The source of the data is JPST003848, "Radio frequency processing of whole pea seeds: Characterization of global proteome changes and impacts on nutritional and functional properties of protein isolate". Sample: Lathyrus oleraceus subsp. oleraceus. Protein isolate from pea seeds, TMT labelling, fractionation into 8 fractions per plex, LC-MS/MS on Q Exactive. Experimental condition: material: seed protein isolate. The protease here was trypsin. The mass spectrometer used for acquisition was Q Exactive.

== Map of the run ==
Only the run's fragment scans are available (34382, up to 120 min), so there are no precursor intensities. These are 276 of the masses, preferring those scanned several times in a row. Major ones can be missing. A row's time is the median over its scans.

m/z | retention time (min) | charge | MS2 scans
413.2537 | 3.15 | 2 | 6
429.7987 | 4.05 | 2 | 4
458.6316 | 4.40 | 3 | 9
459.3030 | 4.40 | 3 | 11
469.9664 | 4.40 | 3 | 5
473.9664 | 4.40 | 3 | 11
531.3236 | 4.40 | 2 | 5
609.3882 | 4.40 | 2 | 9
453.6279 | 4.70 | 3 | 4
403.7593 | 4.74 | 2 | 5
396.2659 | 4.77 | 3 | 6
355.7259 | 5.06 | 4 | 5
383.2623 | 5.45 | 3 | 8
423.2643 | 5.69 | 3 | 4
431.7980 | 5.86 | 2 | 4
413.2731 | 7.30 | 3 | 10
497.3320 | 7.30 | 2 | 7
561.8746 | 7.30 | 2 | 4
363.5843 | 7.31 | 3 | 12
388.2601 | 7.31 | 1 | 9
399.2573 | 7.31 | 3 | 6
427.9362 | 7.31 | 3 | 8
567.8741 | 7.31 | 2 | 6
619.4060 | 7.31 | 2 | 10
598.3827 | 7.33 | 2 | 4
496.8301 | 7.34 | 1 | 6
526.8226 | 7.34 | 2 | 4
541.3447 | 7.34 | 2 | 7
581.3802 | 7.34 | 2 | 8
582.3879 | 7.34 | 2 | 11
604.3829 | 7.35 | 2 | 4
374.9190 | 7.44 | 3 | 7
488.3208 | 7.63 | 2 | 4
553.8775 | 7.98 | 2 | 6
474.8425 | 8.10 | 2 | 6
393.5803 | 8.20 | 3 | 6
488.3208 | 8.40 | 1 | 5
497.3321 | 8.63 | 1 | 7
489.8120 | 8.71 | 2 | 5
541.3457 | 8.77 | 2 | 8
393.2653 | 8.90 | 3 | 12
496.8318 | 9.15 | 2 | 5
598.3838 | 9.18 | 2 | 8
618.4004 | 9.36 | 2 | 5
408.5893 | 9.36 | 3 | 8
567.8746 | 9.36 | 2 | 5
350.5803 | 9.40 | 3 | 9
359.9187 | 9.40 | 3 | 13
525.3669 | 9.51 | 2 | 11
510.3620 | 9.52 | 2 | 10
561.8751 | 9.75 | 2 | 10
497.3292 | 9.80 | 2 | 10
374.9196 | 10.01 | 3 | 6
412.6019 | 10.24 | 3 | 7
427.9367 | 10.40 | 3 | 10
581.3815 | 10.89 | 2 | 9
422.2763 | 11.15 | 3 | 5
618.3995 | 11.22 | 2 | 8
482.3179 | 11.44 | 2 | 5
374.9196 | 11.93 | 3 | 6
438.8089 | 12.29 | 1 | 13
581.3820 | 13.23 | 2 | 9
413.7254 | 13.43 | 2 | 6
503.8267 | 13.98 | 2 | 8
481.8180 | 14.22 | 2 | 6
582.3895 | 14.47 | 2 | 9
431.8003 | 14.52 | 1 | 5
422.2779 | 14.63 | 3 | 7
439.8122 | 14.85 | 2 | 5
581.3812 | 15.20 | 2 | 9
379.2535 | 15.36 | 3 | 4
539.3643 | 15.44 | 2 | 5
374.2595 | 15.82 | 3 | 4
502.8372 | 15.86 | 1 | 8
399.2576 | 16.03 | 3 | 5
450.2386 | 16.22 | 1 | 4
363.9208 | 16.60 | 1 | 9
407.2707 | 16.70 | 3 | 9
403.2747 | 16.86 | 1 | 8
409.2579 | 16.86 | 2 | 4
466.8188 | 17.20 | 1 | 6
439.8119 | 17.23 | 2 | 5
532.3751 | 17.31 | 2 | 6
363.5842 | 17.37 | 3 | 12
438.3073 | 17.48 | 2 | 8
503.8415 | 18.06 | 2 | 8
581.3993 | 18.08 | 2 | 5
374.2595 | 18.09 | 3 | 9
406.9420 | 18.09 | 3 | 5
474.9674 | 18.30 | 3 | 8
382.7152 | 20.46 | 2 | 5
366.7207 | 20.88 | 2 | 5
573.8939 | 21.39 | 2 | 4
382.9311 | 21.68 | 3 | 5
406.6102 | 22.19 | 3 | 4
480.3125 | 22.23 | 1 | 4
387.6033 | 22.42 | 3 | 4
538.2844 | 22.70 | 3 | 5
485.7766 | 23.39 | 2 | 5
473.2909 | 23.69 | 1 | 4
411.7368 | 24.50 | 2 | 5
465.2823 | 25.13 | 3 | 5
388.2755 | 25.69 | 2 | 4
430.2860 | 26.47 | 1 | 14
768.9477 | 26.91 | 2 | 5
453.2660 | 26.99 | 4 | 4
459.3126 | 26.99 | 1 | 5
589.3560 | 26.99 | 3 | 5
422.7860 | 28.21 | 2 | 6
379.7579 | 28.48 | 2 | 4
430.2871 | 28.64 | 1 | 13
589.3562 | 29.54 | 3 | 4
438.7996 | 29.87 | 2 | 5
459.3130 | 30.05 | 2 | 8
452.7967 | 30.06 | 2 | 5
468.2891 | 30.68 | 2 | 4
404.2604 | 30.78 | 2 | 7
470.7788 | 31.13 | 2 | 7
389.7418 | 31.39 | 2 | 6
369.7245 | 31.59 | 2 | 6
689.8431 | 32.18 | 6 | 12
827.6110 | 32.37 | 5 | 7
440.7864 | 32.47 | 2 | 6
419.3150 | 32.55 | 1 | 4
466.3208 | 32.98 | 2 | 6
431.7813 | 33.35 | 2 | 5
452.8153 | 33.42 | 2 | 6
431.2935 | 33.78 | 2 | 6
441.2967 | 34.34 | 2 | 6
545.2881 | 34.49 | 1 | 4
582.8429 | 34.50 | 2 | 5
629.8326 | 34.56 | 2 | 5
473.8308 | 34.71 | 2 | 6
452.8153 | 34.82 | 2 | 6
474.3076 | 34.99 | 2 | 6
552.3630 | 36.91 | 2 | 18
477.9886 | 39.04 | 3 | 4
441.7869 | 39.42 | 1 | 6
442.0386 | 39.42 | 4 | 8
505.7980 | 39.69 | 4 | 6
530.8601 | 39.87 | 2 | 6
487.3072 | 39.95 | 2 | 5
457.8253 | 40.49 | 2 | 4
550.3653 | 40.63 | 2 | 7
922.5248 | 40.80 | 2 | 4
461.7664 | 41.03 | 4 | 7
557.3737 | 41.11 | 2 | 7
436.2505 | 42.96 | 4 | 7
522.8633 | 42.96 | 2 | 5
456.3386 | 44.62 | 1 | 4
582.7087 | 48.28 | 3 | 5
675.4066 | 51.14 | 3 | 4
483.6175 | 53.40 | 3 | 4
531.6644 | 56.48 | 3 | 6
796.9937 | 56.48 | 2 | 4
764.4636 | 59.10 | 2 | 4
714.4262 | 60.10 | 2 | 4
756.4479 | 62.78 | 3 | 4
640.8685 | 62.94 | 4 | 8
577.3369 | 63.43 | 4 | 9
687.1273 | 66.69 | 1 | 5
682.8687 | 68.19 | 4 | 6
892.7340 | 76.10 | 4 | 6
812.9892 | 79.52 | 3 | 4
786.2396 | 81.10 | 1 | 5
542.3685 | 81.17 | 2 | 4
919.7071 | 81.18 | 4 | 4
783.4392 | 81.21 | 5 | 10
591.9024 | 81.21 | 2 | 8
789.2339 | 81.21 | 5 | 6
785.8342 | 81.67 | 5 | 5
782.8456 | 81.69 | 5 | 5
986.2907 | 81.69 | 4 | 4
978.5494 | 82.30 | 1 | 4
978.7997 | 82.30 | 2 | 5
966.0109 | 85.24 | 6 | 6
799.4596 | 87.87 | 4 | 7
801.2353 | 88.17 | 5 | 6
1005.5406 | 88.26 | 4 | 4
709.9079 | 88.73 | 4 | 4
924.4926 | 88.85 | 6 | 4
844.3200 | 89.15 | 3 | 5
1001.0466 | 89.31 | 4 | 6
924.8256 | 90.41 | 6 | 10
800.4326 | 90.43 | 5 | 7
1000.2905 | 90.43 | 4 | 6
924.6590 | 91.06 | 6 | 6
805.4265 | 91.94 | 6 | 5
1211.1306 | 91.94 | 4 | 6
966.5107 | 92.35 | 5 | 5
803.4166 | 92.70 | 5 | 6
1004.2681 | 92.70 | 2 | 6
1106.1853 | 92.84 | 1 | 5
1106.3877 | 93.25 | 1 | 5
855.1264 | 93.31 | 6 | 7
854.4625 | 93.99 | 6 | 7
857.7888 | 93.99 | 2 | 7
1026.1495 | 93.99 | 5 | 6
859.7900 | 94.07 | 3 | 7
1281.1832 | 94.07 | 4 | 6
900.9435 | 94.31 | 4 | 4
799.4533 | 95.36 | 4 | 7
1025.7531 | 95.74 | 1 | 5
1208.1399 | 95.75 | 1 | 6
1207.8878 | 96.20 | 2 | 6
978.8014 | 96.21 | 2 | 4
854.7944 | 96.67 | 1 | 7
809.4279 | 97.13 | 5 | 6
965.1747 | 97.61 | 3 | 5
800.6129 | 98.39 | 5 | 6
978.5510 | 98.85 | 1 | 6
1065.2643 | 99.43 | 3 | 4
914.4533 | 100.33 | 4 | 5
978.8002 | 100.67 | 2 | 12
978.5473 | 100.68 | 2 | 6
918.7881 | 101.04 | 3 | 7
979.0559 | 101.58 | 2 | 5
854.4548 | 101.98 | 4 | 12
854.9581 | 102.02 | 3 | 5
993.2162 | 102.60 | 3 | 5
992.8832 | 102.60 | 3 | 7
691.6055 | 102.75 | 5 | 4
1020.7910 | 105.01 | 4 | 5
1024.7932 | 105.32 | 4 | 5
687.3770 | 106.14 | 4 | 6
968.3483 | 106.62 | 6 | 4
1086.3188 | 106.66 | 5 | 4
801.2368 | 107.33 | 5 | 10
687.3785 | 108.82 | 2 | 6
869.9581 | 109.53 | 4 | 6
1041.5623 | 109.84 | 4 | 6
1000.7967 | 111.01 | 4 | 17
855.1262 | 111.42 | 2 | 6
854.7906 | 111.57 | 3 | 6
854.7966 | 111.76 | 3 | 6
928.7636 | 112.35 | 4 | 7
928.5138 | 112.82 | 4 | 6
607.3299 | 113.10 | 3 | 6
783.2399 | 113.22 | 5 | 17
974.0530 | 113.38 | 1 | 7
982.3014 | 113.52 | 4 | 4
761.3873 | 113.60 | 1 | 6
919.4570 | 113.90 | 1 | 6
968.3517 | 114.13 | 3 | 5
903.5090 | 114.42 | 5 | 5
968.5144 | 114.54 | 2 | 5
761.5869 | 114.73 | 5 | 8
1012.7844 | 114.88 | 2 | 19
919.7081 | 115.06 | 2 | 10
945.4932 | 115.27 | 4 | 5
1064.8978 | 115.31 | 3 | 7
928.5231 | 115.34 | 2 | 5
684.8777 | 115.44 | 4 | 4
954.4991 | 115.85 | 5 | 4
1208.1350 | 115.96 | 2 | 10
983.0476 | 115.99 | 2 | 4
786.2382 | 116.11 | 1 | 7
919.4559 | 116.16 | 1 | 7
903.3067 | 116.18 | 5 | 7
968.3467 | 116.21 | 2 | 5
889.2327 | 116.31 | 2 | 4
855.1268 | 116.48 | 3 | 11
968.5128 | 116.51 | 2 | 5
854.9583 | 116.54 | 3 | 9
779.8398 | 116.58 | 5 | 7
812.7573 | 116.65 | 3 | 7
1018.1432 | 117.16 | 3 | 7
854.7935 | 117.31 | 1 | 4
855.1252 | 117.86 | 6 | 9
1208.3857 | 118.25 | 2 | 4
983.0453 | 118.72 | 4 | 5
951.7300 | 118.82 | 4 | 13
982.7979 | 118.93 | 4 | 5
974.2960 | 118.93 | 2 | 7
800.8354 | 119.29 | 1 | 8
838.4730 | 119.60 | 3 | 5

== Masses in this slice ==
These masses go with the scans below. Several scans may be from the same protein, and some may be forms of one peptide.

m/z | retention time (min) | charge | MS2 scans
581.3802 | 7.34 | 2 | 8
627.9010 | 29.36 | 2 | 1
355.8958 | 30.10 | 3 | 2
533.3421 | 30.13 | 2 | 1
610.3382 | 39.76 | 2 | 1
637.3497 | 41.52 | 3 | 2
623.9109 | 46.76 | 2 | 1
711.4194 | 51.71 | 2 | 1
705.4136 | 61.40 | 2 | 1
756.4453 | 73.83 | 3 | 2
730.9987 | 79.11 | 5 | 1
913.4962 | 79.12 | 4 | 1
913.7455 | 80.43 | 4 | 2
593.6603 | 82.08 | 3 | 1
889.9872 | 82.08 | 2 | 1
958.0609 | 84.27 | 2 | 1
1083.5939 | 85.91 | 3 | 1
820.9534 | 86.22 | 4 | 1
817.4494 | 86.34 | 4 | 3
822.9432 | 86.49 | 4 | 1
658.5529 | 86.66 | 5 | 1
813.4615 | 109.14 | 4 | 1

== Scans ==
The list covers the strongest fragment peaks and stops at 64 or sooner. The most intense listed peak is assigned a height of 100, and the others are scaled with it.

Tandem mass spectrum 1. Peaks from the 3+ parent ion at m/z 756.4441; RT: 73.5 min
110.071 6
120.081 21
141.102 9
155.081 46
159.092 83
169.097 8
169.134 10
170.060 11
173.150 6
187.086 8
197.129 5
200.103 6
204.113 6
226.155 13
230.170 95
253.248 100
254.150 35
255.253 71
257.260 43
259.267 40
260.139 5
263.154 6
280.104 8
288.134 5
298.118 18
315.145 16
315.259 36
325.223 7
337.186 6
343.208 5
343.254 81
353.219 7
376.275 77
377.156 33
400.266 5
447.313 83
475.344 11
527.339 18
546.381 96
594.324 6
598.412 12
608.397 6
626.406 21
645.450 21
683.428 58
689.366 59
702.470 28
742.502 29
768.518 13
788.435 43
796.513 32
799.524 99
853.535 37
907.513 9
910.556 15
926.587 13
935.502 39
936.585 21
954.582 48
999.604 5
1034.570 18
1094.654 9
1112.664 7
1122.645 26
Annotation: y1 +K[TMT6plex] (376.28); y2 +A (447.31); y3 +V (546.38); y4 +V (645.45); y5 +G (702.47); y6 +P (799.52); y6 2+ (400.27); y8 +AE (999.60); b1 +[TMT6plex]-I (343.25); b3 +PS (527.34); b4 +V (626.41); b5 +G (683.43); b6 +L (796.51); b7 +G (853.54); b8 +T (954.58); y7-H2O (910.56); b4-H2O (608.40); b9-H2O (1122.65); a1 (315.26); a4 (598.41); a6 (768.52); a8 (926.59); PG internal (155.08); QA internal (200.10); PGV internal (254.15); TW-CO internal (260.14); TW internal (288.13); WQ internal (315.15); PGVV internal (353.22); imm W (159.09); intact tag (230.17)
Candidates: {"[TMT6plex]-IPSVGLGTWQAEPGVVAK[TMT6plex]": "high"}
Source protein: NADPH-dependent aldo-keto reductase (KIW84_076560, A0A9D4W070)
Probably mixed in: [TMT6plex]-LSSGDVFVIPAGHPVSVK[TMT6plex], 3+, precursor 756.45. Ions: y2 (475.34); b5 (689.37); b6 (788.44); b7 (935.50); b8 (1034.57)

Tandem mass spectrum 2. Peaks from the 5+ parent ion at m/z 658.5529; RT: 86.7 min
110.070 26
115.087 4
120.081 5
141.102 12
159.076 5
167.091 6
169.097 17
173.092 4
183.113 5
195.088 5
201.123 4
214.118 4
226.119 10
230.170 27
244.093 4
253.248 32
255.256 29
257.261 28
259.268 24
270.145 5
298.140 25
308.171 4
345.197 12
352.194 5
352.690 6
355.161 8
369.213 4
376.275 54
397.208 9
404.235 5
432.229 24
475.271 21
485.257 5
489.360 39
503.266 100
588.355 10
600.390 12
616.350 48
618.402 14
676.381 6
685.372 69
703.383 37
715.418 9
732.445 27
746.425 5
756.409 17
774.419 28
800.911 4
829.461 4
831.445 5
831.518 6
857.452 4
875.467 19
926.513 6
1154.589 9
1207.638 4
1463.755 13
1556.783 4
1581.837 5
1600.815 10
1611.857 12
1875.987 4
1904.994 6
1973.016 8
Annotation: y1 +K[TMT6plex] (376.28); y2 +L (489.36); y3 +E (618.40); y4 +N (732.45); y5 +V (831.52); y20 2+ (1207.64); b1 +[TMT6plex]-D (345.20); b2 +S (432.23); b3 +A (503.27); b4 +I (616.35); b5 +S (703.38); b6 +A (774.42); b7 +T (875.47); b13 (1463.76); b14 +H (1600.82); b14 2+ (800.91); y3-H2O (600.39); y4-NH3 (715.42); b3-H2O (485.26); b5-H2O (685.37); b6-H2O (756.41); b7-H2O (857.45); a2 (404.24); a3 (475.27); a4 (588.36); a6 (746.43); PA-CO internal (141.10); SA internal (159.08); GH-CO internal (167.09); PA internal (169.10); AT internal (173.09); IS-H2O internal (183.11); GH internal (195.09); IS internal (201.12); VN internal (214.12); PQ internal (226.12); NE internal (244.09); ATP internal (270.15); LGH internal (308.17); PQE internal (355.16); imm H (110.07); imm F (120.08); intact tag (230.17)
Candidates: {"[TMT6plex]-DSAISATPAEVLGHVFGLSPQEVNELK[TMT6plex] with a sodium ion in place of a proton (+21.982 Da); the site is not settled": "fairly high"}
Source protein: Cupin type-1 domain-containing protein (KIW84_032049, A0A9D4XTC5)

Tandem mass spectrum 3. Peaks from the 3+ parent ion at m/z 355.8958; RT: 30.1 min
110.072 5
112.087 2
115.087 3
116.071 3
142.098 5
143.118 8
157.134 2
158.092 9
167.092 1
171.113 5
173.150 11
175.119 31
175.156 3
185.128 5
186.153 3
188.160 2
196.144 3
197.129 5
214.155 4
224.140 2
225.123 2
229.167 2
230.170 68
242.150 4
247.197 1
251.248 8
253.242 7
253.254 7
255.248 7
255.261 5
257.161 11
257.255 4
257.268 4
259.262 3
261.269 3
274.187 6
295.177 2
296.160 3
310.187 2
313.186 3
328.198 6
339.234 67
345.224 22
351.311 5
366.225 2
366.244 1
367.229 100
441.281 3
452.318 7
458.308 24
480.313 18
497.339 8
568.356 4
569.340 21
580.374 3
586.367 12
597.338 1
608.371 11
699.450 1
Annotation: y1 +R (175.12); y2 +V (274.19); y3 +A (345.22); y4 +L (458.31); y5 +Q (586.37); y6 +I (699.45); b1 +[TMT6plex]-H (367.23); b2 +I (480.31); b3 +Q (608.37); y1-NH3 (158.09); y2-NH3 (257.16); y3-NH3 (328.20); y4-NH3 (441.28); y5-NH3 (569.34); a1 (339.23); a2 (452.32); a3 (580.37); AV-CO internal (143.12); LA-CO internal (157.13); AV internal (171.11); LA internal (185.13); IQ-CO internal (214.16); IQ internal (242.15); QLA internal (313.19); imm H (110.07); imm R-NH3 (112.09); intact tag (230.17)
Candidates: {"[TMT6plex]-HIQLAVR": "high"}
Source protein: Histone H2A (KIW84_030439, A0A9D4XPC4)

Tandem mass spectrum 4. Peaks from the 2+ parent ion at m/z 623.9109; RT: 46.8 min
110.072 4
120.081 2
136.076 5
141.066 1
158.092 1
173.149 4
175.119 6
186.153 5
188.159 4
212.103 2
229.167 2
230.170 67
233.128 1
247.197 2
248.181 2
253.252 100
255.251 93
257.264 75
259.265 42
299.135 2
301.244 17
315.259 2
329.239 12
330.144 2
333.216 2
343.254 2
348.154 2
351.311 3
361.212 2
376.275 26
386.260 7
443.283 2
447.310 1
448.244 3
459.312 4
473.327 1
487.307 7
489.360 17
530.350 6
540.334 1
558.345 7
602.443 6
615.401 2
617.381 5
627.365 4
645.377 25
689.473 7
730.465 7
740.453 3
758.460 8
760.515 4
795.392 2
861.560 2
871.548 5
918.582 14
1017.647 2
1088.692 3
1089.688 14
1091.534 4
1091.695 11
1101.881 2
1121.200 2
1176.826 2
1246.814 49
Annotation: y1 +K[TMT6plex] (376.28); y2 +I (489.36); y3 +I (602.44); y4 +S (689.47); y5 +A (760.52); y6 +T (861.56); y7 +G (918.58); b1 +[TMT6plex]-V (329.24); b2 +G (386.26); b3 +T (487.31); b4 +A (558.35); b5 +S (645.38); b6 +I (758.46); b7 +I (871.55); b4-H2O (540.33); b5-H2O (627.37); b6-H2O (740.45); a1 (301.24); a3 (459.31); a4 (530.35); a5 (617.38); a6 (730.47); p-NH3 2+ (615.40); p (1246.81); intact tag (230.17)
Candidates: {"[TMT6plex]-VGTASIIK[TMT6plex]": "high"}
Source protein: Pyruvate kinase (KIW84_073431, A0A9D4VQ02)

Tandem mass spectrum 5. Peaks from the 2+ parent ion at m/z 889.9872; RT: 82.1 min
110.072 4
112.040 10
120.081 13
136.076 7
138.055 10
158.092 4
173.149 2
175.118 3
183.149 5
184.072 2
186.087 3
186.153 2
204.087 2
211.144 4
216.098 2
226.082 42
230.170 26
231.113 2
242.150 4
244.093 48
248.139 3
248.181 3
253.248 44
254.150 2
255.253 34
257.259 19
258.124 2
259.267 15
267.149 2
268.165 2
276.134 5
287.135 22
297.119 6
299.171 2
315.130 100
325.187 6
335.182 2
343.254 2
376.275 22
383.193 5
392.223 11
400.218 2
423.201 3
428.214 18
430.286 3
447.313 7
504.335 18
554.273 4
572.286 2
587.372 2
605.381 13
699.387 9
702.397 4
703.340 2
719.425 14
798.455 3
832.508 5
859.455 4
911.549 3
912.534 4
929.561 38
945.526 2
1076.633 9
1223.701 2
Annotation: y1 +K[TMT6plex] (376.28); y2 +A (447.31); y3 +G (504.34); y4 +T (605.38); y5 +N (719.43); y6 +L (832.51); y7 +P (929.56); y8 +F (1076.63); y9 +F (1223.70); b2 +[Acetyl]-SN (244.09); b3 +A (315.13); b4 +I (428.21); b6 +QF (703.34); y2-NH3 (430.29); y4-H2O (587.37); y5-NH3 (702.40); y7-H2O (911.55); y7-NH3 (912.53); b2-H2O (226.08); b3-H2O (297.12); a2 (216.10); a3 (287.14); a4 (400.22); NA-CO internal (158.09); PL-CO internal (183.15); NA internal (186.09); PL internal (211.14); IQ internal (242.15); QF-CO internal (248.14); QF internal (276.13); NAI internal (299.17); PLN internal (325.19); QFF internal (423.20); imm F (120.08); intact tag (230.17)
Candidates: {"[Acetyl]-SNAIQFFPLNTGAK[TMT6plex]": "high"}
Source protein: a variant or close relative of NADPH-dependent aldo-keto reductase (KIW84_076560, A0A9D4W070)

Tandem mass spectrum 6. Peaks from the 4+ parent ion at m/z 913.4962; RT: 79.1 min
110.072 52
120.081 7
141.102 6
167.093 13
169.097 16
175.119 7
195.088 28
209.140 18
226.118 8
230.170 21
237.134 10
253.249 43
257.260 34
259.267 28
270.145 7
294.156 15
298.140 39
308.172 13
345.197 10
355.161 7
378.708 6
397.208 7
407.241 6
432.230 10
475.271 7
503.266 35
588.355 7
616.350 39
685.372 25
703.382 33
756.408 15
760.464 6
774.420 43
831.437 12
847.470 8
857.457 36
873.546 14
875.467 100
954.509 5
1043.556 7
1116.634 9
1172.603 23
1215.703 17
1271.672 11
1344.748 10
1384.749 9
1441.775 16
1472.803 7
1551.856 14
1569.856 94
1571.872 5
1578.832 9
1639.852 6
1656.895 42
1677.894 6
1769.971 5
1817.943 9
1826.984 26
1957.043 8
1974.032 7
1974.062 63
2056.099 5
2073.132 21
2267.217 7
Relative to scan 2, this peptide measures about 362.23 Da heavier. The peaks in common include scan 2's b1, b2, b3, b4, b5, b6 and b7.
Annotation: y1 +R (175.12); y4 +K[TMT6plex]NN (760.46); y5 +L (873.55); y7 +NE (1116.63); y8 +V (1215.70); y9 +E (1344.75); y10 +Q (1472.80); y11 +P (1569.86); y12 +S (1656.90); y13 +L (1769.97); y14 +G (1826.98); y15 +F (1974.06); y16 +V (2073.13); y18 +GH (2267.22); y18 3+ (756.41); b1 +[TMT6plex]-D (345.20); b2 +S (432.23); b3 +A (503.27); b4 +I (616.35); b5 +S (703.38); b6 +A (774.42); b7 +T (875.47); b9 +PA (1043.56); b10 +E (1172.60); b11 +V (1271.67); b12 +L (1384.75); b13 +G (1441.78); b14 +H (1578.83); b15 +V (1677.89); y11-H2O (1551.86); y12-NH3 (1639.85); y15-NH3 (1957.04); y16-NH3 (2056.10); b5-H2O (685.37); b7-H2O (857.46); b8-H2O (954.51); a3 (475.27); a4 (588.36); a7 (847.47); PA-CO internal (141.10); GH-CO internal (167.09); PA internal (169.10); GH internal (195.09); HV-CO internal (209.14); PQ internal (226.12); HV internal (237.13); ATP internal (270.15); GHV internal (294.16); PAE internal (298.14); LGH internal (308.17); PQE internal (355.16); PAEV internal (397.21); VLGH internal (407.24); imm H (110.07); imm F (120.08); intact tag (230.17)
Candidates: {"[TMT6plex]-DSAISATPAEVLGHVFGLSPQEVNELK[TMT6plex]NNR": "high"}
Source protein: Cupin type-1 domain-containing protein (KIW84_032049, A0A9D4XTC5)

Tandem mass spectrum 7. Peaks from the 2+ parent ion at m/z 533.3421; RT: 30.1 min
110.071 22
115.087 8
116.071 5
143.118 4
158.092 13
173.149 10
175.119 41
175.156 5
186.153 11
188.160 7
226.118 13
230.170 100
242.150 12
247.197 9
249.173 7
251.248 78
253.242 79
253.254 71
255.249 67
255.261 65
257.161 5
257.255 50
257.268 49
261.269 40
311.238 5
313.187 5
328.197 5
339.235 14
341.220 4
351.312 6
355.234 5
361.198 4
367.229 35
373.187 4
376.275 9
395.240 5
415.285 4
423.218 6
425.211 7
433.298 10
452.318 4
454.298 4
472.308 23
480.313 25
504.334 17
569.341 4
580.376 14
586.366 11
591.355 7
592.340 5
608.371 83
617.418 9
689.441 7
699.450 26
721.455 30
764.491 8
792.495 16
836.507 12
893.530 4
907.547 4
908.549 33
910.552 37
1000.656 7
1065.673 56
The same neutral mass as scan 3, at another charge and at about the same time. Recurring here: that scan's b1, b2, b3, y1, y5 and y6.
Annotation: y1 +R (175.12); y5 (586.37); y6 +I (699.45); b1 +[TMT6plex]-H (367.23); b2 +I (480.31); b3 +Q (608.37); b4 +L (721.46); b5 +A (792.50); y1-NH3 (158.09); y2-NH3 (257.16); y3-NH3 (328.20); y5-NH3 (569.34); a1 (339.24); a2 (452.32); a3 (580.38); p (1065.67); QLA internal (313.19); IQL internal (355.23); imm H (110.07); intact tag (230.17)
Candidates: {"[TMT6plex]-HIQLAVR": "high"}
Source protein: Histone H2A (KIW84_030439, A0A9D4XPC4)

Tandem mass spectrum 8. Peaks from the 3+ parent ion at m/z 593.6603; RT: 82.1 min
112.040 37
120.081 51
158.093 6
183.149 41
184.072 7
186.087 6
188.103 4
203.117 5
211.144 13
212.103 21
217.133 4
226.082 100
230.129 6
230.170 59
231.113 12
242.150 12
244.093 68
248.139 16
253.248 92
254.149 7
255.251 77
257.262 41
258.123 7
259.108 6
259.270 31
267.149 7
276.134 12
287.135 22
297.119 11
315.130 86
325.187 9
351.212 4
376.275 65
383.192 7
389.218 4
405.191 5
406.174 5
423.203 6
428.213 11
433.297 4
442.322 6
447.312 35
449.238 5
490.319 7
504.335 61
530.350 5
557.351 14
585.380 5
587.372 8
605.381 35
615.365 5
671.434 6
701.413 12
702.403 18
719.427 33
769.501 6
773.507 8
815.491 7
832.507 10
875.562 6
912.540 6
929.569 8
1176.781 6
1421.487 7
The same neutral mass as scan 5, in a different charge state and at about the same time. The peaks in common include that scan's b4, y1, y2, y3, y4, y5, y6 and y7.
Annotation: y1 +K[TMT6plex] (376.28); y2 +A (447.31); y3 +G (504.34); y4 +T (605.38); y5 +N (719.43); y6 +L (832.51); y7 +P (929.57); b2 +[Acetyl]-SN (244.09); b3 +A (315.13); b4 +I (428.21); y4-H2O (587.37); y5-H2O (701.41); y5-NH3 (702.40); y5-H2O 2+ (351.21); y7-NH3 (912.54); b2-H2O (226.08); b3-H2O (297.12); a3 (287.14); NA-CO internal (158.09); PL-CO internal (183.15); NA internal (186.09); PL internal (211.14); IQ internal (242.15); QF-CO internal (248.14); QF internal (276.13); PLN internal (325.19); IQF internal (389.22); QFF internal (423.20); imm F (120.08); intact tag (230.17)
Candidates: {"[Acetyl]-SNAIQFFPLNTGAK[TMT6plex]": "high"}
Source protein: a variant or close relative of NADPH-dependent aldo-keto reductase (KIW84_076560, A0A9D4W070)

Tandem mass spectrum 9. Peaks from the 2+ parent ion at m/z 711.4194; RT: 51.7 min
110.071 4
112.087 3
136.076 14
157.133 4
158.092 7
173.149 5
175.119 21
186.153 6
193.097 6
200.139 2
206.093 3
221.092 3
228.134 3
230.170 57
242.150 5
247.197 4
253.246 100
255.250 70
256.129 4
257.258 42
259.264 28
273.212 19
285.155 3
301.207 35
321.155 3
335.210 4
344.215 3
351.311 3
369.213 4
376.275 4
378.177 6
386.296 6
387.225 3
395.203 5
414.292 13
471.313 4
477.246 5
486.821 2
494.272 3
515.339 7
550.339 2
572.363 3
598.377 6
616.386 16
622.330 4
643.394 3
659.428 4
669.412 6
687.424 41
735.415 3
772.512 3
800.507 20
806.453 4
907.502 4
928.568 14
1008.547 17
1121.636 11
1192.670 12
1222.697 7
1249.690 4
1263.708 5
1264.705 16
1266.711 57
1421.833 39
Annotation: y1 +R (175.12); y3 +GY (395.20); y4 +V (494.27); y5 +Q (622.33); y6 +I (735.42); y7 +A (806.45); y8 +T (907.50); y9 +T (1008.55); y10 +I (1121.64); b1 +[TMT6plex]-A (301.21); b2 +I (414.29); b3 +T (515.34); b4 +T (616.39); b5 +A (687.42); b6 +I (800.51); b7 +Q (928.57); y1-NH3 (158.09); y2-NH3 (321.16); y3-NH3 (378.18); y4-NH3 (477.25); b4-H2O (598.38); b5-H2O (669.41); a1 (273.21); a2 (386.30); a5 (659.43); a6 (772.51); p (1421.83); QVG internal (285.16); ITTA internal (387.23); imm R-NH3 (112.09); imm Y (136.08); intact tag (230.17)
Candidates: {"[TMT6plex]-AITTAIQVGYR": "high"}
Source protein: NADPH-dependent aldo-keto reductase (KIW84_076560, A0A9D4W070)

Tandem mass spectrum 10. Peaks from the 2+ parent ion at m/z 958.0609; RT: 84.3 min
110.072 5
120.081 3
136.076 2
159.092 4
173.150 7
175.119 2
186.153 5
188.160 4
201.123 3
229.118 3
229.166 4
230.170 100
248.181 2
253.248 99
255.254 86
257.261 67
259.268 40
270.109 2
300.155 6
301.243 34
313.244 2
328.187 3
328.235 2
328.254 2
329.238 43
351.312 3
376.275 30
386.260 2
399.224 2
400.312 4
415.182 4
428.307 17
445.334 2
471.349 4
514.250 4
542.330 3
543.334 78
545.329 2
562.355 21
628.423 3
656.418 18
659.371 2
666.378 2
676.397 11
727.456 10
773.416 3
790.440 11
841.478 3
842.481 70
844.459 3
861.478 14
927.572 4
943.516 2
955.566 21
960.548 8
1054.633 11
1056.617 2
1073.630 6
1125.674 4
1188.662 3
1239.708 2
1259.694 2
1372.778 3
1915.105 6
Annotation: y1 +K[TMT6plex] (376.28); y2 +W (562.36); y3 +N (676.40); y4 +N (790.44); y5 +A (861.48); y6 +V (960.55); y7 +I (1073.63); y8 +D (1188.66); y9 +A (1259.69); y10 +L (1372.78); b1 +[TMT6plex]-V (329.24); b2 +V (428.31); b3 +D (543.33); b4 +L (656.42); b5 +A (727.46); b6 +D (842.48); b7 +I (955.57); b8 +V (1054.63); b9 +A (1125.67); b10 +N (1239.71); y2-NH3 (545.33); y3-NH3 (659.37); y4-NH3 (773.42); y5-NH3 (844.46); y6-NH3 (943.52); a1 (301.24); a2 (400.31); a4 (628.42); a7 (927.57); p (1915.11); DL-CO internal (201.12); DL internal (229.12); DLA internal (300.16); VDL internal (328.19); VDLA internal (399.22); DLAD internal (415.18); imm W (159.09); intact tag (230.17)
Candidates: {"[TMT6plex]-VVDLADIVANNWK[TMT6plex]": "high"}
Source protein: Glyceraldehyde-3-phosphate dehydrogenase A, chloroplastic (GAPA, P12858)

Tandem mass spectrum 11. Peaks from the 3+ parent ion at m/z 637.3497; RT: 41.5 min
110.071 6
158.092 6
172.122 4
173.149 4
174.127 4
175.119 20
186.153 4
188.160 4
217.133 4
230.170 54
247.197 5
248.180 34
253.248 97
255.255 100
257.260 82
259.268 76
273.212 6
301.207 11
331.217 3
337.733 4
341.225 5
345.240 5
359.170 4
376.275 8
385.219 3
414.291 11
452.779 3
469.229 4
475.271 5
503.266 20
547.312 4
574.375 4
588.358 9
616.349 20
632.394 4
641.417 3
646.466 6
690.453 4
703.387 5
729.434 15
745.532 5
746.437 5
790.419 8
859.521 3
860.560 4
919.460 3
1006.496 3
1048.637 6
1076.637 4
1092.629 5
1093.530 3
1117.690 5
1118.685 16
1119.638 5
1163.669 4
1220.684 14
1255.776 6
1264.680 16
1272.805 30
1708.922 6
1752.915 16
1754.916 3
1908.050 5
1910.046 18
Annotation: no assignments
Candidates: no peptide assigned

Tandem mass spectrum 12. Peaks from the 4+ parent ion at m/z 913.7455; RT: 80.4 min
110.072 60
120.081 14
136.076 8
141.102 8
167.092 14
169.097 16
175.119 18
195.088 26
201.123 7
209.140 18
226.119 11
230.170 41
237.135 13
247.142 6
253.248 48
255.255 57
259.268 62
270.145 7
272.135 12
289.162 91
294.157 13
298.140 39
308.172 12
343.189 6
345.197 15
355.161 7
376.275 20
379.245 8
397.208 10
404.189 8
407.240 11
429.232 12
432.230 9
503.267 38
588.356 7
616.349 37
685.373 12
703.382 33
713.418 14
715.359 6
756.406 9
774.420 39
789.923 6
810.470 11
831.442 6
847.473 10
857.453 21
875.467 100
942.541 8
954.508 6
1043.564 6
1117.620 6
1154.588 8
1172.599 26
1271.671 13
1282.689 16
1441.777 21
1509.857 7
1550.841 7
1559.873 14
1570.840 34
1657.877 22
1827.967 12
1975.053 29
Compared with scan 6, this peptide measures about 1.00 Da heavier. Recurring here: that scan's b5, b6, b7, b9, b10, b11, b13 and y1. Shifted by that mass: scan 6's y7 to 1117.62, y11 to 1570.84, y12 to 1657.88, y14 to 1827.97, y15 to 1975.05.
Annotation: y1 +R (175.12); y2 +N (289.16); y3 +N[Deamidated] (404.19); y7 (1117.62); y11 (1570.84); y12 +S (1657.88); y14 +GL (1827.97); y15 +F (1975.05); b1 +[TMT6plex]-D (345.20); b2 +S (432.23); b3 +A (503.27); b4 +I (616.35); b5 +S (703.38); b6 +A (774.42); b7 +T (875.47); b9 +PA (1043.56); b10 +E (1172.60); b11 +V (1271.67); b13 +LG (1441.78); b14 2+ +H (789.92); y2-NH3 (272.14); b5-H2O (685.37); b6-H2O (756.41); b7-H2O (857.45); b8-H2O (954.51); b10-H2O (1154.59); a4 (588.36); a7 (847.47); PA-CO internal (141.10); GH-CO internal (167.09); PA internal (169.10); GH internal (195.09); IS internal (201.12); HV-CO internal (209.14); PQ internal (226.12); HV internal (237.14); VF internal (247.14); ATP internal (270.15); GHV internal (294.16); PAE internal (298.14); LGH internal (308.17); PQE internal (355.16); PAEV internal (397.21); VLGH internal (407.24); imm H (110.07); imm F (120.08); intact tag (230.17)
Candidates: {"[TMT6plex]-DSAISATPAEVLGHVFGLSPQEVNELK[TMT6plex]N[Deamidated]NR": "high"}
Source protein: Cupin type-1 domain-containing protein (KIW84_032049, A0A9D4XTC5)

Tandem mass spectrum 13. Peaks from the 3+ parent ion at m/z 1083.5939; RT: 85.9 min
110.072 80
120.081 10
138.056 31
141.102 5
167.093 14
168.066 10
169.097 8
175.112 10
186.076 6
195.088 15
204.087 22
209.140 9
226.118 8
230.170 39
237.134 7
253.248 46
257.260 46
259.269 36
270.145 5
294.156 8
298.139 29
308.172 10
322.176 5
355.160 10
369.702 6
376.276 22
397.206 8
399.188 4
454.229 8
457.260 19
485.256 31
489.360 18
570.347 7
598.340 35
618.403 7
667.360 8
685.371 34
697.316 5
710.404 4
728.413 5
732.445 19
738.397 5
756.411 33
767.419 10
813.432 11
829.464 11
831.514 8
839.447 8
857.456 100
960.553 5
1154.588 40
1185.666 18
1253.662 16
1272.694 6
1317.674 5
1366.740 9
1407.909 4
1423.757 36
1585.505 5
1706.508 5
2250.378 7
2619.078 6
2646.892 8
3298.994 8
Compared with scan 2, the neutral mass is about 39.97 Da lighter. The peaks in common include scan 2's y1, y2, y3, y4 and y5. Moved by the same mass: that scan's b13 to 1423.76.
Annotation: y1 +K[TMT6plex] (376.28); y2 +L (489.36); y3 +E (618.40); y4 +N (732.45); y5 +V (831.51); y6 +E (960.55); y8 +PQ (1185.67); y9 +S (1272.69); b3 +[TMT6plex]-D[Dehydrated]SA (485.26); b4 +I (598.34); b5 +S (685.37); b6 +A (756.41); b7 +T (857.46); b10 +PAE (1154.59); b11 +V (1253.66); b12 +L (1366.74); b13 +G (1423.76); b5-H2O (667.36); b6-H2O (738.40); b7-H2O (839.45); a3 (457.26); a4 (570.35); a6 (728.41); a7 (829.46); PA-CO internal (141.10); GH-CO internal (167.09); PA internal (169.10); GH internal (195.09); HV-CO internal (209.14); PQ internal (226.12); HV internal (237.13); ATP internal (270.15); GHV internal (294.16); PAE internal (298.14); LGH internal (308.17); PQE internal (355.16); PAEV internal (397.21); TPAE internal (399.19); PQEV internal (454.23); PQEVNE internal (697.32); imm H (110.07); imm F (120.08); intact tag (230.17)
Candidates: {"[TMT6plex]-D[Dehydrated]SAISATPAEVLGHVFGLSPQEVNELK[TMT6plex]": "low", "[TMT6plex]-DS[Dehydrated]AISATPAEVLGHVFGLSPQEVNELK[TMT6plex]": "very low"}
The doubt is over which residue is modified.
Source protein: Cupin type-1 domain-containing protein (KIW84_032049, A0A9D4XTC5)

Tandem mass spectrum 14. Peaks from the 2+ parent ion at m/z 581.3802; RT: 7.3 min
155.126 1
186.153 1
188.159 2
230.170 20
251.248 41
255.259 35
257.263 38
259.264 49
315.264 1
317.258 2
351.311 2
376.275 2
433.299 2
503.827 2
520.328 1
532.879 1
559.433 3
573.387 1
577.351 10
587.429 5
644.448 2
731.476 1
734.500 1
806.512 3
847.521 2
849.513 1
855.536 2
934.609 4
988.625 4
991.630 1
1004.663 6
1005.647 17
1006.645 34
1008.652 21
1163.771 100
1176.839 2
Annotation: no assignments
Candidates: unassigned

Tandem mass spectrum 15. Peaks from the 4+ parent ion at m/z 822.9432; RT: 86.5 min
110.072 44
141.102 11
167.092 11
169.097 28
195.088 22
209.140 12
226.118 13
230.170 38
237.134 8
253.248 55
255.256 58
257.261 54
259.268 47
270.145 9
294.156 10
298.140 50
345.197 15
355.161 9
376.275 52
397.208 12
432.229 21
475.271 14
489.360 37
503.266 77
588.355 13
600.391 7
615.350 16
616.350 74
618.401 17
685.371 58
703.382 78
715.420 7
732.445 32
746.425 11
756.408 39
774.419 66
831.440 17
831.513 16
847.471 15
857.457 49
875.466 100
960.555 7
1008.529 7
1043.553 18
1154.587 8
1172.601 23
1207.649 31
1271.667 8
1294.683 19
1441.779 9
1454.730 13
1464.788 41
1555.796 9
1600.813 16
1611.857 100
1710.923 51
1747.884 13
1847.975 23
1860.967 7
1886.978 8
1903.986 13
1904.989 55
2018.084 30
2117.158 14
Same neutral mass as scan 2, in a different charge state and at about the same time. A modification may sit on another residue here, which would move the fragments between the two sites. Recurring here: scan 2's b5, b6, b7, y1, y2, y3, y4 and y5.
Annotation: y1 +K[TMT6plex] (376.28); y2 +L (489.36); y3 +E (618.40); y4 +N (732.45); y5 +V (831.51); y8 +PQE[Cation:Na] (1207.65); y9 +S (1294.68); y11 +GL (1464.79); y12 +F (1611.86); y13 +V (1710.92); y14 +H (1847.98); y15 +G (1904.99); y16 +L (2018.08); y17 +V (2117.16); b1 +[TMT6plex]-D (345.20); b2 +S (432.23); b3 +A (503.27); b4 +I (616.35); b5 +S (703.38); b6 +A (774.42); b7 +T (875.47); b9 +PA (1043.55); b10 +E (1172.60); b11 +V (1271.67); b13 +LG (1441.78); y3-H2O (600.39); y4-NH3 (715.42); y15-H2O (1886.98); b5-H2O (685.37); b6-H2O (756.41); b7-H2O (857.46); b10-H2O (1154.59); a3 (475.27); a4 (588.36); a6 (746.43); a7 (847.47); PA-CO internal (141.10); GH-CO internal (167.09); PA internal (169.10); GH internal (195.09); HV-CO internal (209.14); PQ internal (226.12); HV internal (237.13); ATP internal (270.15); GHV internal (294.16); PAE internal (298.14); PAEV internal (397.21); imm H (110.07); intact tag (230.17)
Candidates: {"[TMT6plex]-DSAISATPAEVLGHVFGLSPQEVNELK[TMT6plex] plus a sodium ion in place of a proton (+21.982 Da), site not determined": "fairly high"}
Source protein: Cupin type-1 domain-containing protein (KIW84_032049, A0A9D4XTC5)

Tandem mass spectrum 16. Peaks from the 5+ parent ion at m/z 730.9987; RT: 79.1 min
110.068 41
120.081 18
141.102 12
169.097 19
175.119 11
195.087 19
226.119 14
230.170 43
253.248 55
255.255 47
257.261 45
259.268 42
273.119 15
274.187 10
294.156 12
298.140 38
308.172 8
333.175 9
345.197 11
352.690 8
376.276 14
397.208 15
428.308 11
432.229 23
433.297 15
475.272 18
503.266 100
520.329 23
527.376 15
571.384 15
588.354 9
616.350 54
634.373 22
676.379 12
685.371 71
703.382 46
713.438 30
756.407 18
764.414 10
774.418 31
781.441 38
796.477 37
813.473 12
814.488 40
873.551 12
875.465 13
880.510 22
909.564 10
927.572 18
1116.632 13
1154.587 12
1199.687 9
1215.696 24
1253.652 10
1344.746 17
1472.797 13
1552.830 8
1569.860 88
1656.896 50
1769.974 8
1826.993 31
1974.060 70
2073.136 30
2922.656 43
Same neutral mass as scan 6, at another charge and at about the same time. The peaks in common include that scan's y10, y11, y12, y13, y14, y15, y16 and y18 3+.
Annotation: y1 +R (175.12); y5 (873.55); y7 +NE (1116.63); y8 +V (1215.70); y9 +E (1344.75); y10 +Q (1472.80); y11 +P (1569.86); y12 +S (1656.90); y13 +L (1769.97); y14 +G (1826.99); y15 +F (1974.06); y16 +V (2073.14); y18 3+ +GH (756.41); b1 +[TMT6plex]-D (345.20); b2 +S (432.23); b3 +A (503.27); b4 +I (616.35); b5 +S (703.38); b6 +A (774.42); b7 +T (875.47); y11-NH3 (1552.83); b5-H2O (685.37); b10-H2O (1154.59); b11-H2O (1253.65); a3 (475.27); a4 (588.35); PA-CO internal (141.10); PA internal (169.10); GH internal (195.09); PQ internal (226.12); GHV internal (294.16); PAE internal (298.14); LGH internal (308.17); PAEV internal (397.21); imm F (120.08); intact tag (230.17)
Candidates: {"[TMT6plex]-DSAISATPAEVLGHVFGLSPQEVNELK[TMT6plex]NNR": "high"}
Source protein: Cupin type-1 domain-containing protein (KIW84_032049, A0A9D4XTC5)

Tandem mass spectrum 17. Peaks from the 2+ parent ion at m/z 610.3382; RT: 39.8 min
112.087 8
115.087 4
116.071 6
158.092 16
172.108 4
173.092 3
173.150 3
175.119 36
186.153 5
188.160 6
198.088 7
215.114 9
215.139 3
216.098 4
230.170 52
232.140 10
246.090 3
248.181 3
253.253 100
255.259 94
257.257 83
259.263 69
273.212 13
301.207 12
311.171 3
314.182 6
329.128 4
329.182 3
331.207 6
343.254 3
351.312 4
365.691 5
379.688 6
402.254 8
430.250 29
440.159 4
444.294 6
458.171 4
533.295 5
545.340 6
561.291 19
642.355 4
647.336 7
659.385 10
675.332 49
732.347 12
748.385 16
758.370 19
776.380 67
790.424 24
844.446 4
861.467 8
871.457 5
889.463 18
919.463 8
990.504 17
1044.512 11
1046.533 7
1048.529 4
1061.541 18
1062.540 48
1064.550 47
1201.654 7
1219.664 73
Annotation: y1 +R (175.12); y2 +G (232.14); y3 +V (331.21); y4 +L (444.29); y5 +T (545.34); y6 +N (659.39); y7 +M (790.42); y8 +E (919.46); b1 +[TMT6plex]-A (301.21); b2 +E (430.25); b3 +M (561.29); b4 +N (675.33); b5 +T (776.38); b6 +L (889.46); y1-NH3 (158.09); y2-NH3 (215.11); y3-NH3 (314.18); y6-NH3 (642.36); b5-H2O (758.37); b6-H2O (871.46); a1 (273.21); a2 (402.25); a3 (533.30); a4 (647.34); a5 (748.39); a6 (861.47); p (1219.66); NTL-H2O internal (311.17); NTL internal (329.18); imm R-NH3 (112.09); intact tag (230.17)
Candidates: {"[TMT6plex]-AEMNTLVGR": "high"}
Source protein: Cupin type-1 domain-containing protein (KIW84_032049, A0A9D4XTC5)

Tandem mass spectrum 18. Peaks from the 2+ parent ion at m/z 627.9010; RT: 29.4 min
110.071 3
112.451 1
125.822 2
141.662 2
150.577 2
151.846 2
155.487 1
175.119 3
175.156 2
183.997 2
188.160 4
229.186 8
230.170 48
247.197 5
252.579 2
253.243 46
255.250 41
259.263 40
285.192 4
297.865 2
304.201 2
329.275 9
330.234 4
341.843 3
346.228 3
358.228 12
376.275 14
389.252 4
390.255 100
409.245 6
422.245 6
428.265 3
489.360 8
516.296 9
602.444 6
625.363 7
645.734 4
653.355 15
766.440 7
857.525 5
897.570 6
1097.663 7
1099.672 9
Annotation: y1 +K[TMT6plex] (376.28); y2 +L (489.36); y3 +L (602.44); y6 +ASH (897.57); b1 +[TMT6plex]-Q (358.23); b3 +AS (516.30); b4 +H (653.36); b5 +L (766.44); a1 (330.23); a4 (625.36); imm H (110.07); intact tag (230.17)
Candidates: {"[TMT6plex]-QASHLLK[TMT6plex]": "high"}
Source protein: Glyceraldehyde-3-phosphate dehydrogenase A, chloroplastic (GAPA, P12858)

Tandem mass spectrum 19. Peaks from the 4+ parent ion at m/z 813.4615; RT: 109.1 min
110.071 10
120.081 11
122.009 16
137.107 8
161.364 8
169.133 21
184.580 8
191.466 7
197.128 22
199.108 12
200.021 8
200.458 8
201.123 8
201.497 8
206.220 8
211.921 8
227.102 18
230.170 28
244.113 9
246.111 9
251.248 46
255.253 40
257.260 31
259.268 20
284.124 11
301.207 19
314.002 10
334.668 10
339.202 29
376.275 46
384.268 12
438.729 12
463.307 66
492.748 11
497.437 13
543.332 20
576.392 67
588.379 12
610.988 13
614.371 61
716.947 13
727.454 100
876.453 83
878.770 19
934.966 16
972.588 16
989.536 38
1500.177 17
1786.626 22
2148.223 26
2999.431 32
Annotation: y1 +K[+229.1629] (376.28); y2 +S (463.31); y3 +L (576.39); y7 (972.59); b1 +[+229.1629]-A (301.21); b3 +LE (543.33); b4 +A (614.37); b5 +L (727.45); b6 +C[+45.9877] (876.45); b7 +I (989.54); y18-NH3 (2148.22); PV-CO internal (169.13); PV internal (197.13); PE-CO internal (199.11); IS internal (201.12); PE internal (227.10); GPE internal (284.12); PLQ internal (339.20); intact tag (230.17)
Candidates: {"[+229.1629]-ALEALC[+45.9877]IPVISPLQEAINQGPEILSK[+229.1629]": "fairly high"}
Source protein: Transportin mos14 (KIW84_041760, A0A9D4X963)

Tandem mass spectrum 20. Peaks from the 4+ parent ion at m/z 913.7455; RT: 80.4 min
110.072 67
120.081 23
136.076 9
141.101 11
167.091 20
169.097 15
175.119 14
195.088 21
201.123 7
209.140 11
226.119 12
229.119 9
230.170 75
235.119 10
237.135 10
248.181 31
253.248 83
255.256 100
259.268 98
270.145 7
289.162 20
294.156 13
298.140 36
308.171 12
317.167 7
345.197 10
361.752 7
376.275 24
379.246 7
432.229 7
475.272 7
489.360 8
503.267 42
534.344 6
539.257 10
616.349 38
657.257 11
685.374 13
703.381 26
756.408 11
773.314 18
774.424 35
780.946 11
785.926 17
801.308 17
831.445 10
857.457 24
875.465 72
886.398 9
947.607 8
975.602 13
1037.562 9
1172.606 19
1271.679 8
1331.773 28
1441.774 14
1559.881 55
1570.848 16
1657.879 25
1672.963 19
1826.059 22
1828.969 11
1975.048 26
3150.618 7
Annotation: y1 +R (175.12); y2 +N (289.16); y11 (1570.85); y11 2+ (785.93); y12 +S (1657.88); y15 +FGL (1975.05); y16 2+ +V (1037.56); b1 +[TMT6plex]-D (345.20); b2 +S (432.23); b3 +A (503.27); b4 +I (616.35); b5 +S (703.38); b6 +A (774.42); b7 +T (875.47); b10 +PAE (1172.61); b11 +V (1271.68); b13 +LG (1441.77); b5-H2O (685.37); b6-H2O (756.41); b7-H2O (857.46); a3 (475.27); ATP internal (270.15); GHV internal (294.16); PAE internal (298.14); LGH internal (308.17); imm H (110.07); imm F (120.08); intact tag (230.17)
Candidates: {"[TMT6plex]-DSAISATPAEVLGHVFGLSPQEVNELK[TMT6plex]N[Deamidated]NR": "low", "[TMT6plex]-DSAISATPAEVLGHVFGLSPQEVN[Deamidated]ELK[TMT6plex]NNR": "very low", "[TMT6plex]-DSAISATPAEVLGHVFGLSPQ[Deamidated]EVNELK[TMT6plex]NNR": "very low"}
The doubt is over which residue is modified.
Source protein: Cupin type-1 domain-containing protein (KIW84_032049, A0A9D4XTC5)

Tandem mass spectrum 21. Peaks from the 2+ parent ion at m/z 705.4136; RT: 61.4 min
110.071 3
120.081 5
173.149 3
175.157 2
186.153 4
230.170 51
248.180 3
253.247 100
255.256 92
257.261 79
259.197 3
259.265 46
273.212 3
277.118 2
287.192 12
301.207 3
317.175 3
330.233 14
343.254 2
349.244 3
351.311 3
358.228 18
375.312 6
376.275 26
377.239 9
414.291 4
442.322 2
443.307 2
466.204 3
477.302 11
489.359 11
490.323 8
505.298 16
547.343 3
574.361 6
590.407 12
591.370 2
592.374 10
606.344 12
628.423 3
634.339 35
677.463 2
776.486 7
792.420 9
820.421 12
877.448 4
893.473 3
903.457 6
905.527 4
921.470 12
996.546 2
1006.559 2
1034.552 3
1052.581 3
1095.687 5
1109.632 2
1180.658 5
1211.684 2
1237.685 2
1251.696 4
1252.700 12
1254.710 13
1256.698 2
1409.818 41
Annotation: y1 +K[TMT6plex] (376.28); y2 +I (489.36); y3 +T (590.41); y4 +W (776.49); y5 +E (905.53); b1 +[TMT6plex]-G (287.19); b2 +A (358.23); b3 +F (505.30); b4 +E (634.34); b5 +W (820.42); b6 +T (921.47); b7 +I (1034.55); b6-H2O (903.46); a1 (259.20); a2 (330.23); a3 (477.30); a4 (606.34); a5 (792.42); a6 (893.47); a7 (1006.56); p (1409.82); imm F (120.08); intact tag (230.17)
Candidates: {"[TMT6plex]-GAFEWTIK[TMT6plex]": "high"}
Source protein: UspA domain-containing protein (KIW84_011442, A0A9D5GV18)

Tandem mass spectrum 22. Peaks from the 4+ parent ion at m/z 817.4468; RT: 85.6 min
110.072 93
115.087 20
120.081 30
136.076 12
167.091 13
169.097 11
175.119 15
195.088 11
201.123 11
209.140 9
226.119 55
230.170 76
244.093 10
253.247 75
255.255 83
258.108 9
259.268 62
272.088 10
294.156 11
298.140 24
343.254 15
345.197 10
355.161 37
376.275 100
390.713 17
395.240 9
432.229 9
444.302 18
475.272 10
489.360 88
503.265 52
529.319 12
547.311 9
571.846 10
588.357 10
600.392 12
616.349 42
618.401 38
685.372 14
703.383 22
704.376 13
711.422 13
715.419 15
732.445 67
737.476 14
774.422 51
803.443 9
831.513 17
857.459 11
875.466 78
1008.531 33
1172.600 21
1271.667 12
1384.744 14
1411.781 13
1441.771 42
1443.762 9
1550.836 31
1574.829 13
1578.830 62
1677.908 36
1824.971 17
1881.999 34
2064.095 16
Against scan 2, the neutral mass is about 21.97 Da lighter. Recurring here: scan 2's b5, b6, b7, y1, y2, y3, y4 and y5. Shifted by that mass: scan 2's b13 to 1441.77, b14 to 1578.83.
Annotation: y1 +K[TMT6plex] (376.28); y2 +L (489.36); y3 +E (618.40); y4 +N (732.45); y5 +V (831.51); b1 +[TMT6plex]-D (345.20); b2 +S (432.23); b3 +A (503.27); b4 +I (616.35); b5 +S (703.38); b6 +A (774.42); b7 +T (875.47); b10 +PAE (1172.60); b11 +V (1271.67); b12 +L (1384.74); b13 +G (1441.77); b14 +H (1578.83); b15 +V (1677.91); b16 +F (1824.97); b17 +G (1882.00); y3-H2O (600.39); y4-NH3 (715.42); b5-H2O (685.37); b7-H2O (857.46); b19-H2O (2064.10); a3 (475.27); a4 (588.36); a14 (1550.84); GH-CO internal (167.09); PA internal (169.10); GH internal (195.09); IS internal (201.12); PQ internal (226.12); NE internal (244.09); QE internal (258.11); GHV internal (294.16); PAE internal (298.14); PQE internal (355.16); imm H (110.07); imm F (120.08); intact tag (230.17)
Candidates: {"[TMT6plex]-DSAISATPAEVLGHVFGLSPQEVNELK[TMT6plex]": "high"}
Source protein: Cupin type-1 domain-containing protein (KIW84_032049, A0A9D4XTC5)

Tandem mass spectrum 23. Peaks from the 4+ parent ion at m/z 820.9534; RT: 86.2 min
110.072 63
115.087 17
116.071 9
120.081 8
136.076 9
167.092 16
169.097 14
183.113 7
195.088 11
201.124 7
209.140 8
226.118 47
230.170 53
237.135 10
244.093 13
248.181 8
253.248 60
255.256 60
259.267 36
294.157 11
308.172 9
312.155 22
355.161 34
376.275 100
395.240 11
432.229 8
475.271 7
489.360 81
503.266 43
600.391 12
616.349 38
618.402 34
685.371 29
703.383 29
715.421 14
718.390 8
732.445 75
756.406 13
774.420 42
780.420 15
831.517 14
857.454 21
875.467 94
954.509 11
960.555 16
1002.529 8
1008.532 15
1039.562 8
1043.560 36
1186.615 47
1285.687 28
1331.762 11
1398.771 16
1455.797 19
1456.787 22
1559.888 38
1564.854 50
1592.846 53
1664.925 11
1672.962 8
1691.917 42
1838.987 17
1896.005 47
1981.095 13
Against scan 22, this peptide measures about 14.03 Da heavier. The peaks in common include that scan's b5, b6, b7, y1, y2, y3, y4 and y5. Shifted by that mass: scan 22's b10 to 1186.62, b11 to 1285.69, b12 to 1398.77, b13 to 1455.80, b14 to 1592.85.
Annotation: y1 +K[TMT6plex] (376.28); y2 +L (489.36); y3 +E (618.40); y4 +N (732.45); y5 +V (831.52); y6 +E (960.56); b2 +[TMT6plex]-DS (432.23); b3 +A (503.27); b4 +I (616.35); b5 +S (703.38); b6 +A (774.42); b7 +T (875.47); b9 +PA (1043.56); b10 +E[Methyl] (1186.62); b11 +V (1285.69); b12 +L (1398.77); b13 +G (1455.80); b14 +H (1592.85); b15 +V (1691.92); b16 +F (1838.99); b17 +G (1896.01); y3-H2O (600.39); y4-NH3 (715.42); b5-H2O (685.37); b6-H2O (756.41); b7-H2O (857.45); b8-H2O (954.51); b19-H2O 2+ (1039.56); a3 (475.27); a14 (1564.85); GH-CO internal (167.09); PA internal (169.10); IS-H2O internal (183.11); GH internal (195.09); IS internal (201.12); HV-CO internal (209.14); PQ internal (226.12); HV internal (237.14); NE internal (244.09); GHV internal (294.16); LGH internal (308.17); PAE[Methyl] internal (312.16); PQE internal (355.16); imm H (110.07); imm F (120.08); intact tag (230.17)
Candidates: {"[TMT6plex]-DSAISATPAE[Methyl]VLGHVFGLSPQEVNELK[TMT6plex]": "fairly high"}
Source protein: Cupin type-1 domain-containing protein (KIW84_032049, A0A9D4XTC5)

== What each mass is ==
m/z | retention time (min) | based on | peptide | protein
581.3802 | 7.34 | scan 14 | unassigned | -
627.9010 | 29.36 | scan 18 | [TMT6plex]-QASHLLK[TMT6plex] | GAPA
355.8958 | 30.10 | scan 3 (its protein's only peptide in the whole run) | [TMT6plex]-HIQLAVR | Histone H2A (A0A9D4XPC4) (rests on one peptide)
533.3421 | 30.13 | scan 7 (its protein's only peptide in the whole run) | [TMT6plex]-HIQLAVR | Histone H2A (A0A9D4XPC4) (rests on one peptide)
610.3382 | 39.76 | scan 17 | [TMT6plex]-AEMNTLVGR | Cupin type-1 domain-containing protein (A0A9D4XTC5)
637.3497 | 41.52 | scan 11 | unassigned | -
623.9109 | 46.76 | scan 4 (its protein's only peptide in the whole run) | [TMT6plex]-VGTASIIK[TMT6plex] | Pyruvate kinase (A0A9D4VQ02) (rests on one peptide)
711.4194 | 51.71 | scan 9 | [TMT6plex]-AITTAIQVGYR | NADPH-dependent aldo-keto reductase (A0A9D4W070)
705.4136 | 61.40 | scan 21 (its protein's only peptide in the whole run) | [TMT6plex]-GAFEWTIK[TMT6plex] | UspA domain-containing protein (A0A9D5GV18) (rests on one peptide)
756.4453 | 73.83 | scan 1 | [TMT6plex]-IPSVGLGTWQAEPGVVAK[TMT6plex] | NADPH-dependent aldo-keto reductase (A0A9D4W070)
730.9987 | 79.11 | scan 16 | [TMT6plex]-DSAISATPAEVLGHVFGLSPQEVNELK[TMT6plex]NNR | Cupin type-1 domain-containing protein (A0A9D4XTC5)
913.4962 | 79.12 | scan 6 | [TMT6plex]-DSAISATPAEVLGHVFGLSPQEVNELK[TMT6plex]NNR | Cupin type-1 domain-containing protein (A0A9D4XTC5)
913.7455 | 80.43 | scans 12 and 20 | [TMT6plex]-DSAISATPAEVLGHVFGLSPQEVNELK[TMT6plex]N[Deamidated]NR | Cupin type-1 domain-containing protein (A0A9D4XTC5)
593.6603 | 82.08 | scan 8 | [Acetyl]-SNAIQFFPLNTGAK[TMT6plex] | a variant or close relative of NADPH-dependent aldo-keto reductase (A0A9D4W070)
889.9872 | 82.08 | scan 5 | [Acetyl]-SNAIQFFPLNTGAK[TMT6plex] | a variant or close relative of NADPH-dependent aldo-keto reductase (A0A9D4W070)
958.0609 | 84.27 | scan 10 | [TMT6plex]-VVDLADIVANNWK[TMT6plex] | GAPA
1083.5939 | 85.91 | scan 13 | [TMT6plex]-D[Dehydrated]SAISATPAEVLGHVFGLSPQEVNELK[TMT6plex] (site uncertain) | Cupin type-1 domain-containing protein (A0A9D4XTC5)
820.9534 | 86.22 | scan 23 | [TMT6plex]-DSAISATPAE[Methyl]VLGHVFGLSPQEVNELK[TMT6plex] | Cupin type-1 domain-containing protein (A0A9D4XTC5)
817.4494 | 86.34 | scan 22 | [TMT6plex]-DSAISATPAEVLGHVFGLSPQEVNELK[TMT6plex] | Cupin type-1 domain-containing protein (A0A9D4XTC5)
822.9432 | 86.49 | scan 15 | [TMT6plex]-DSAISATPAEVLGHVFGLSPQEVNELK[TMT6plex] with a sodium ion in place of a proton (+21.982 Da) (unlocalised) | Cupin type-1 domain-containing protein (A0A9D4XTC5)
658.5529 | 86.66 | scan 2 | [TMT6plex]-DSAISATPAEVLGHVFGLSPQEVNELK[TMT6plex] and a sodium ion in place of a proton (+21.982 Da), position not fixed by the fragments | Cupin type-1 domain-containing protein (A0A9D4XTC5)
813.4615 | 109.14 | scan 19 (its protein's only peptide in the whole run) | [+229.1629]-ALEALC[+45.9877]IPVISPLQEAINQGPEILSK[+229.1629] | Transportin mos14 (A0A9D4X963) (rests on one peptide)

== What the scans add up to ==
- Scans 1, 5, 8 and 9: 3 peptides of NADPH-dependent aldo-keto reductase (KIW84_076560, A0A9D4W070) or of its close relatives.
- Scans 2, 6, 12, 13, 15, 16, 17, 20, 22 and 23: 3 peptides of Cupin type-1 domain-containing protein (KIW84_032049, A0A9D4XTC5). These scans cover residues 508-546 of its 566 residues.
- Scans 10 and 18: 2 peptides of Glyceraldehyde-3-phosphate dehydrogenase A, chloroplastic (GAPA, P12858). These scans cover residues 110-116 and 393-405 of its 405 residues.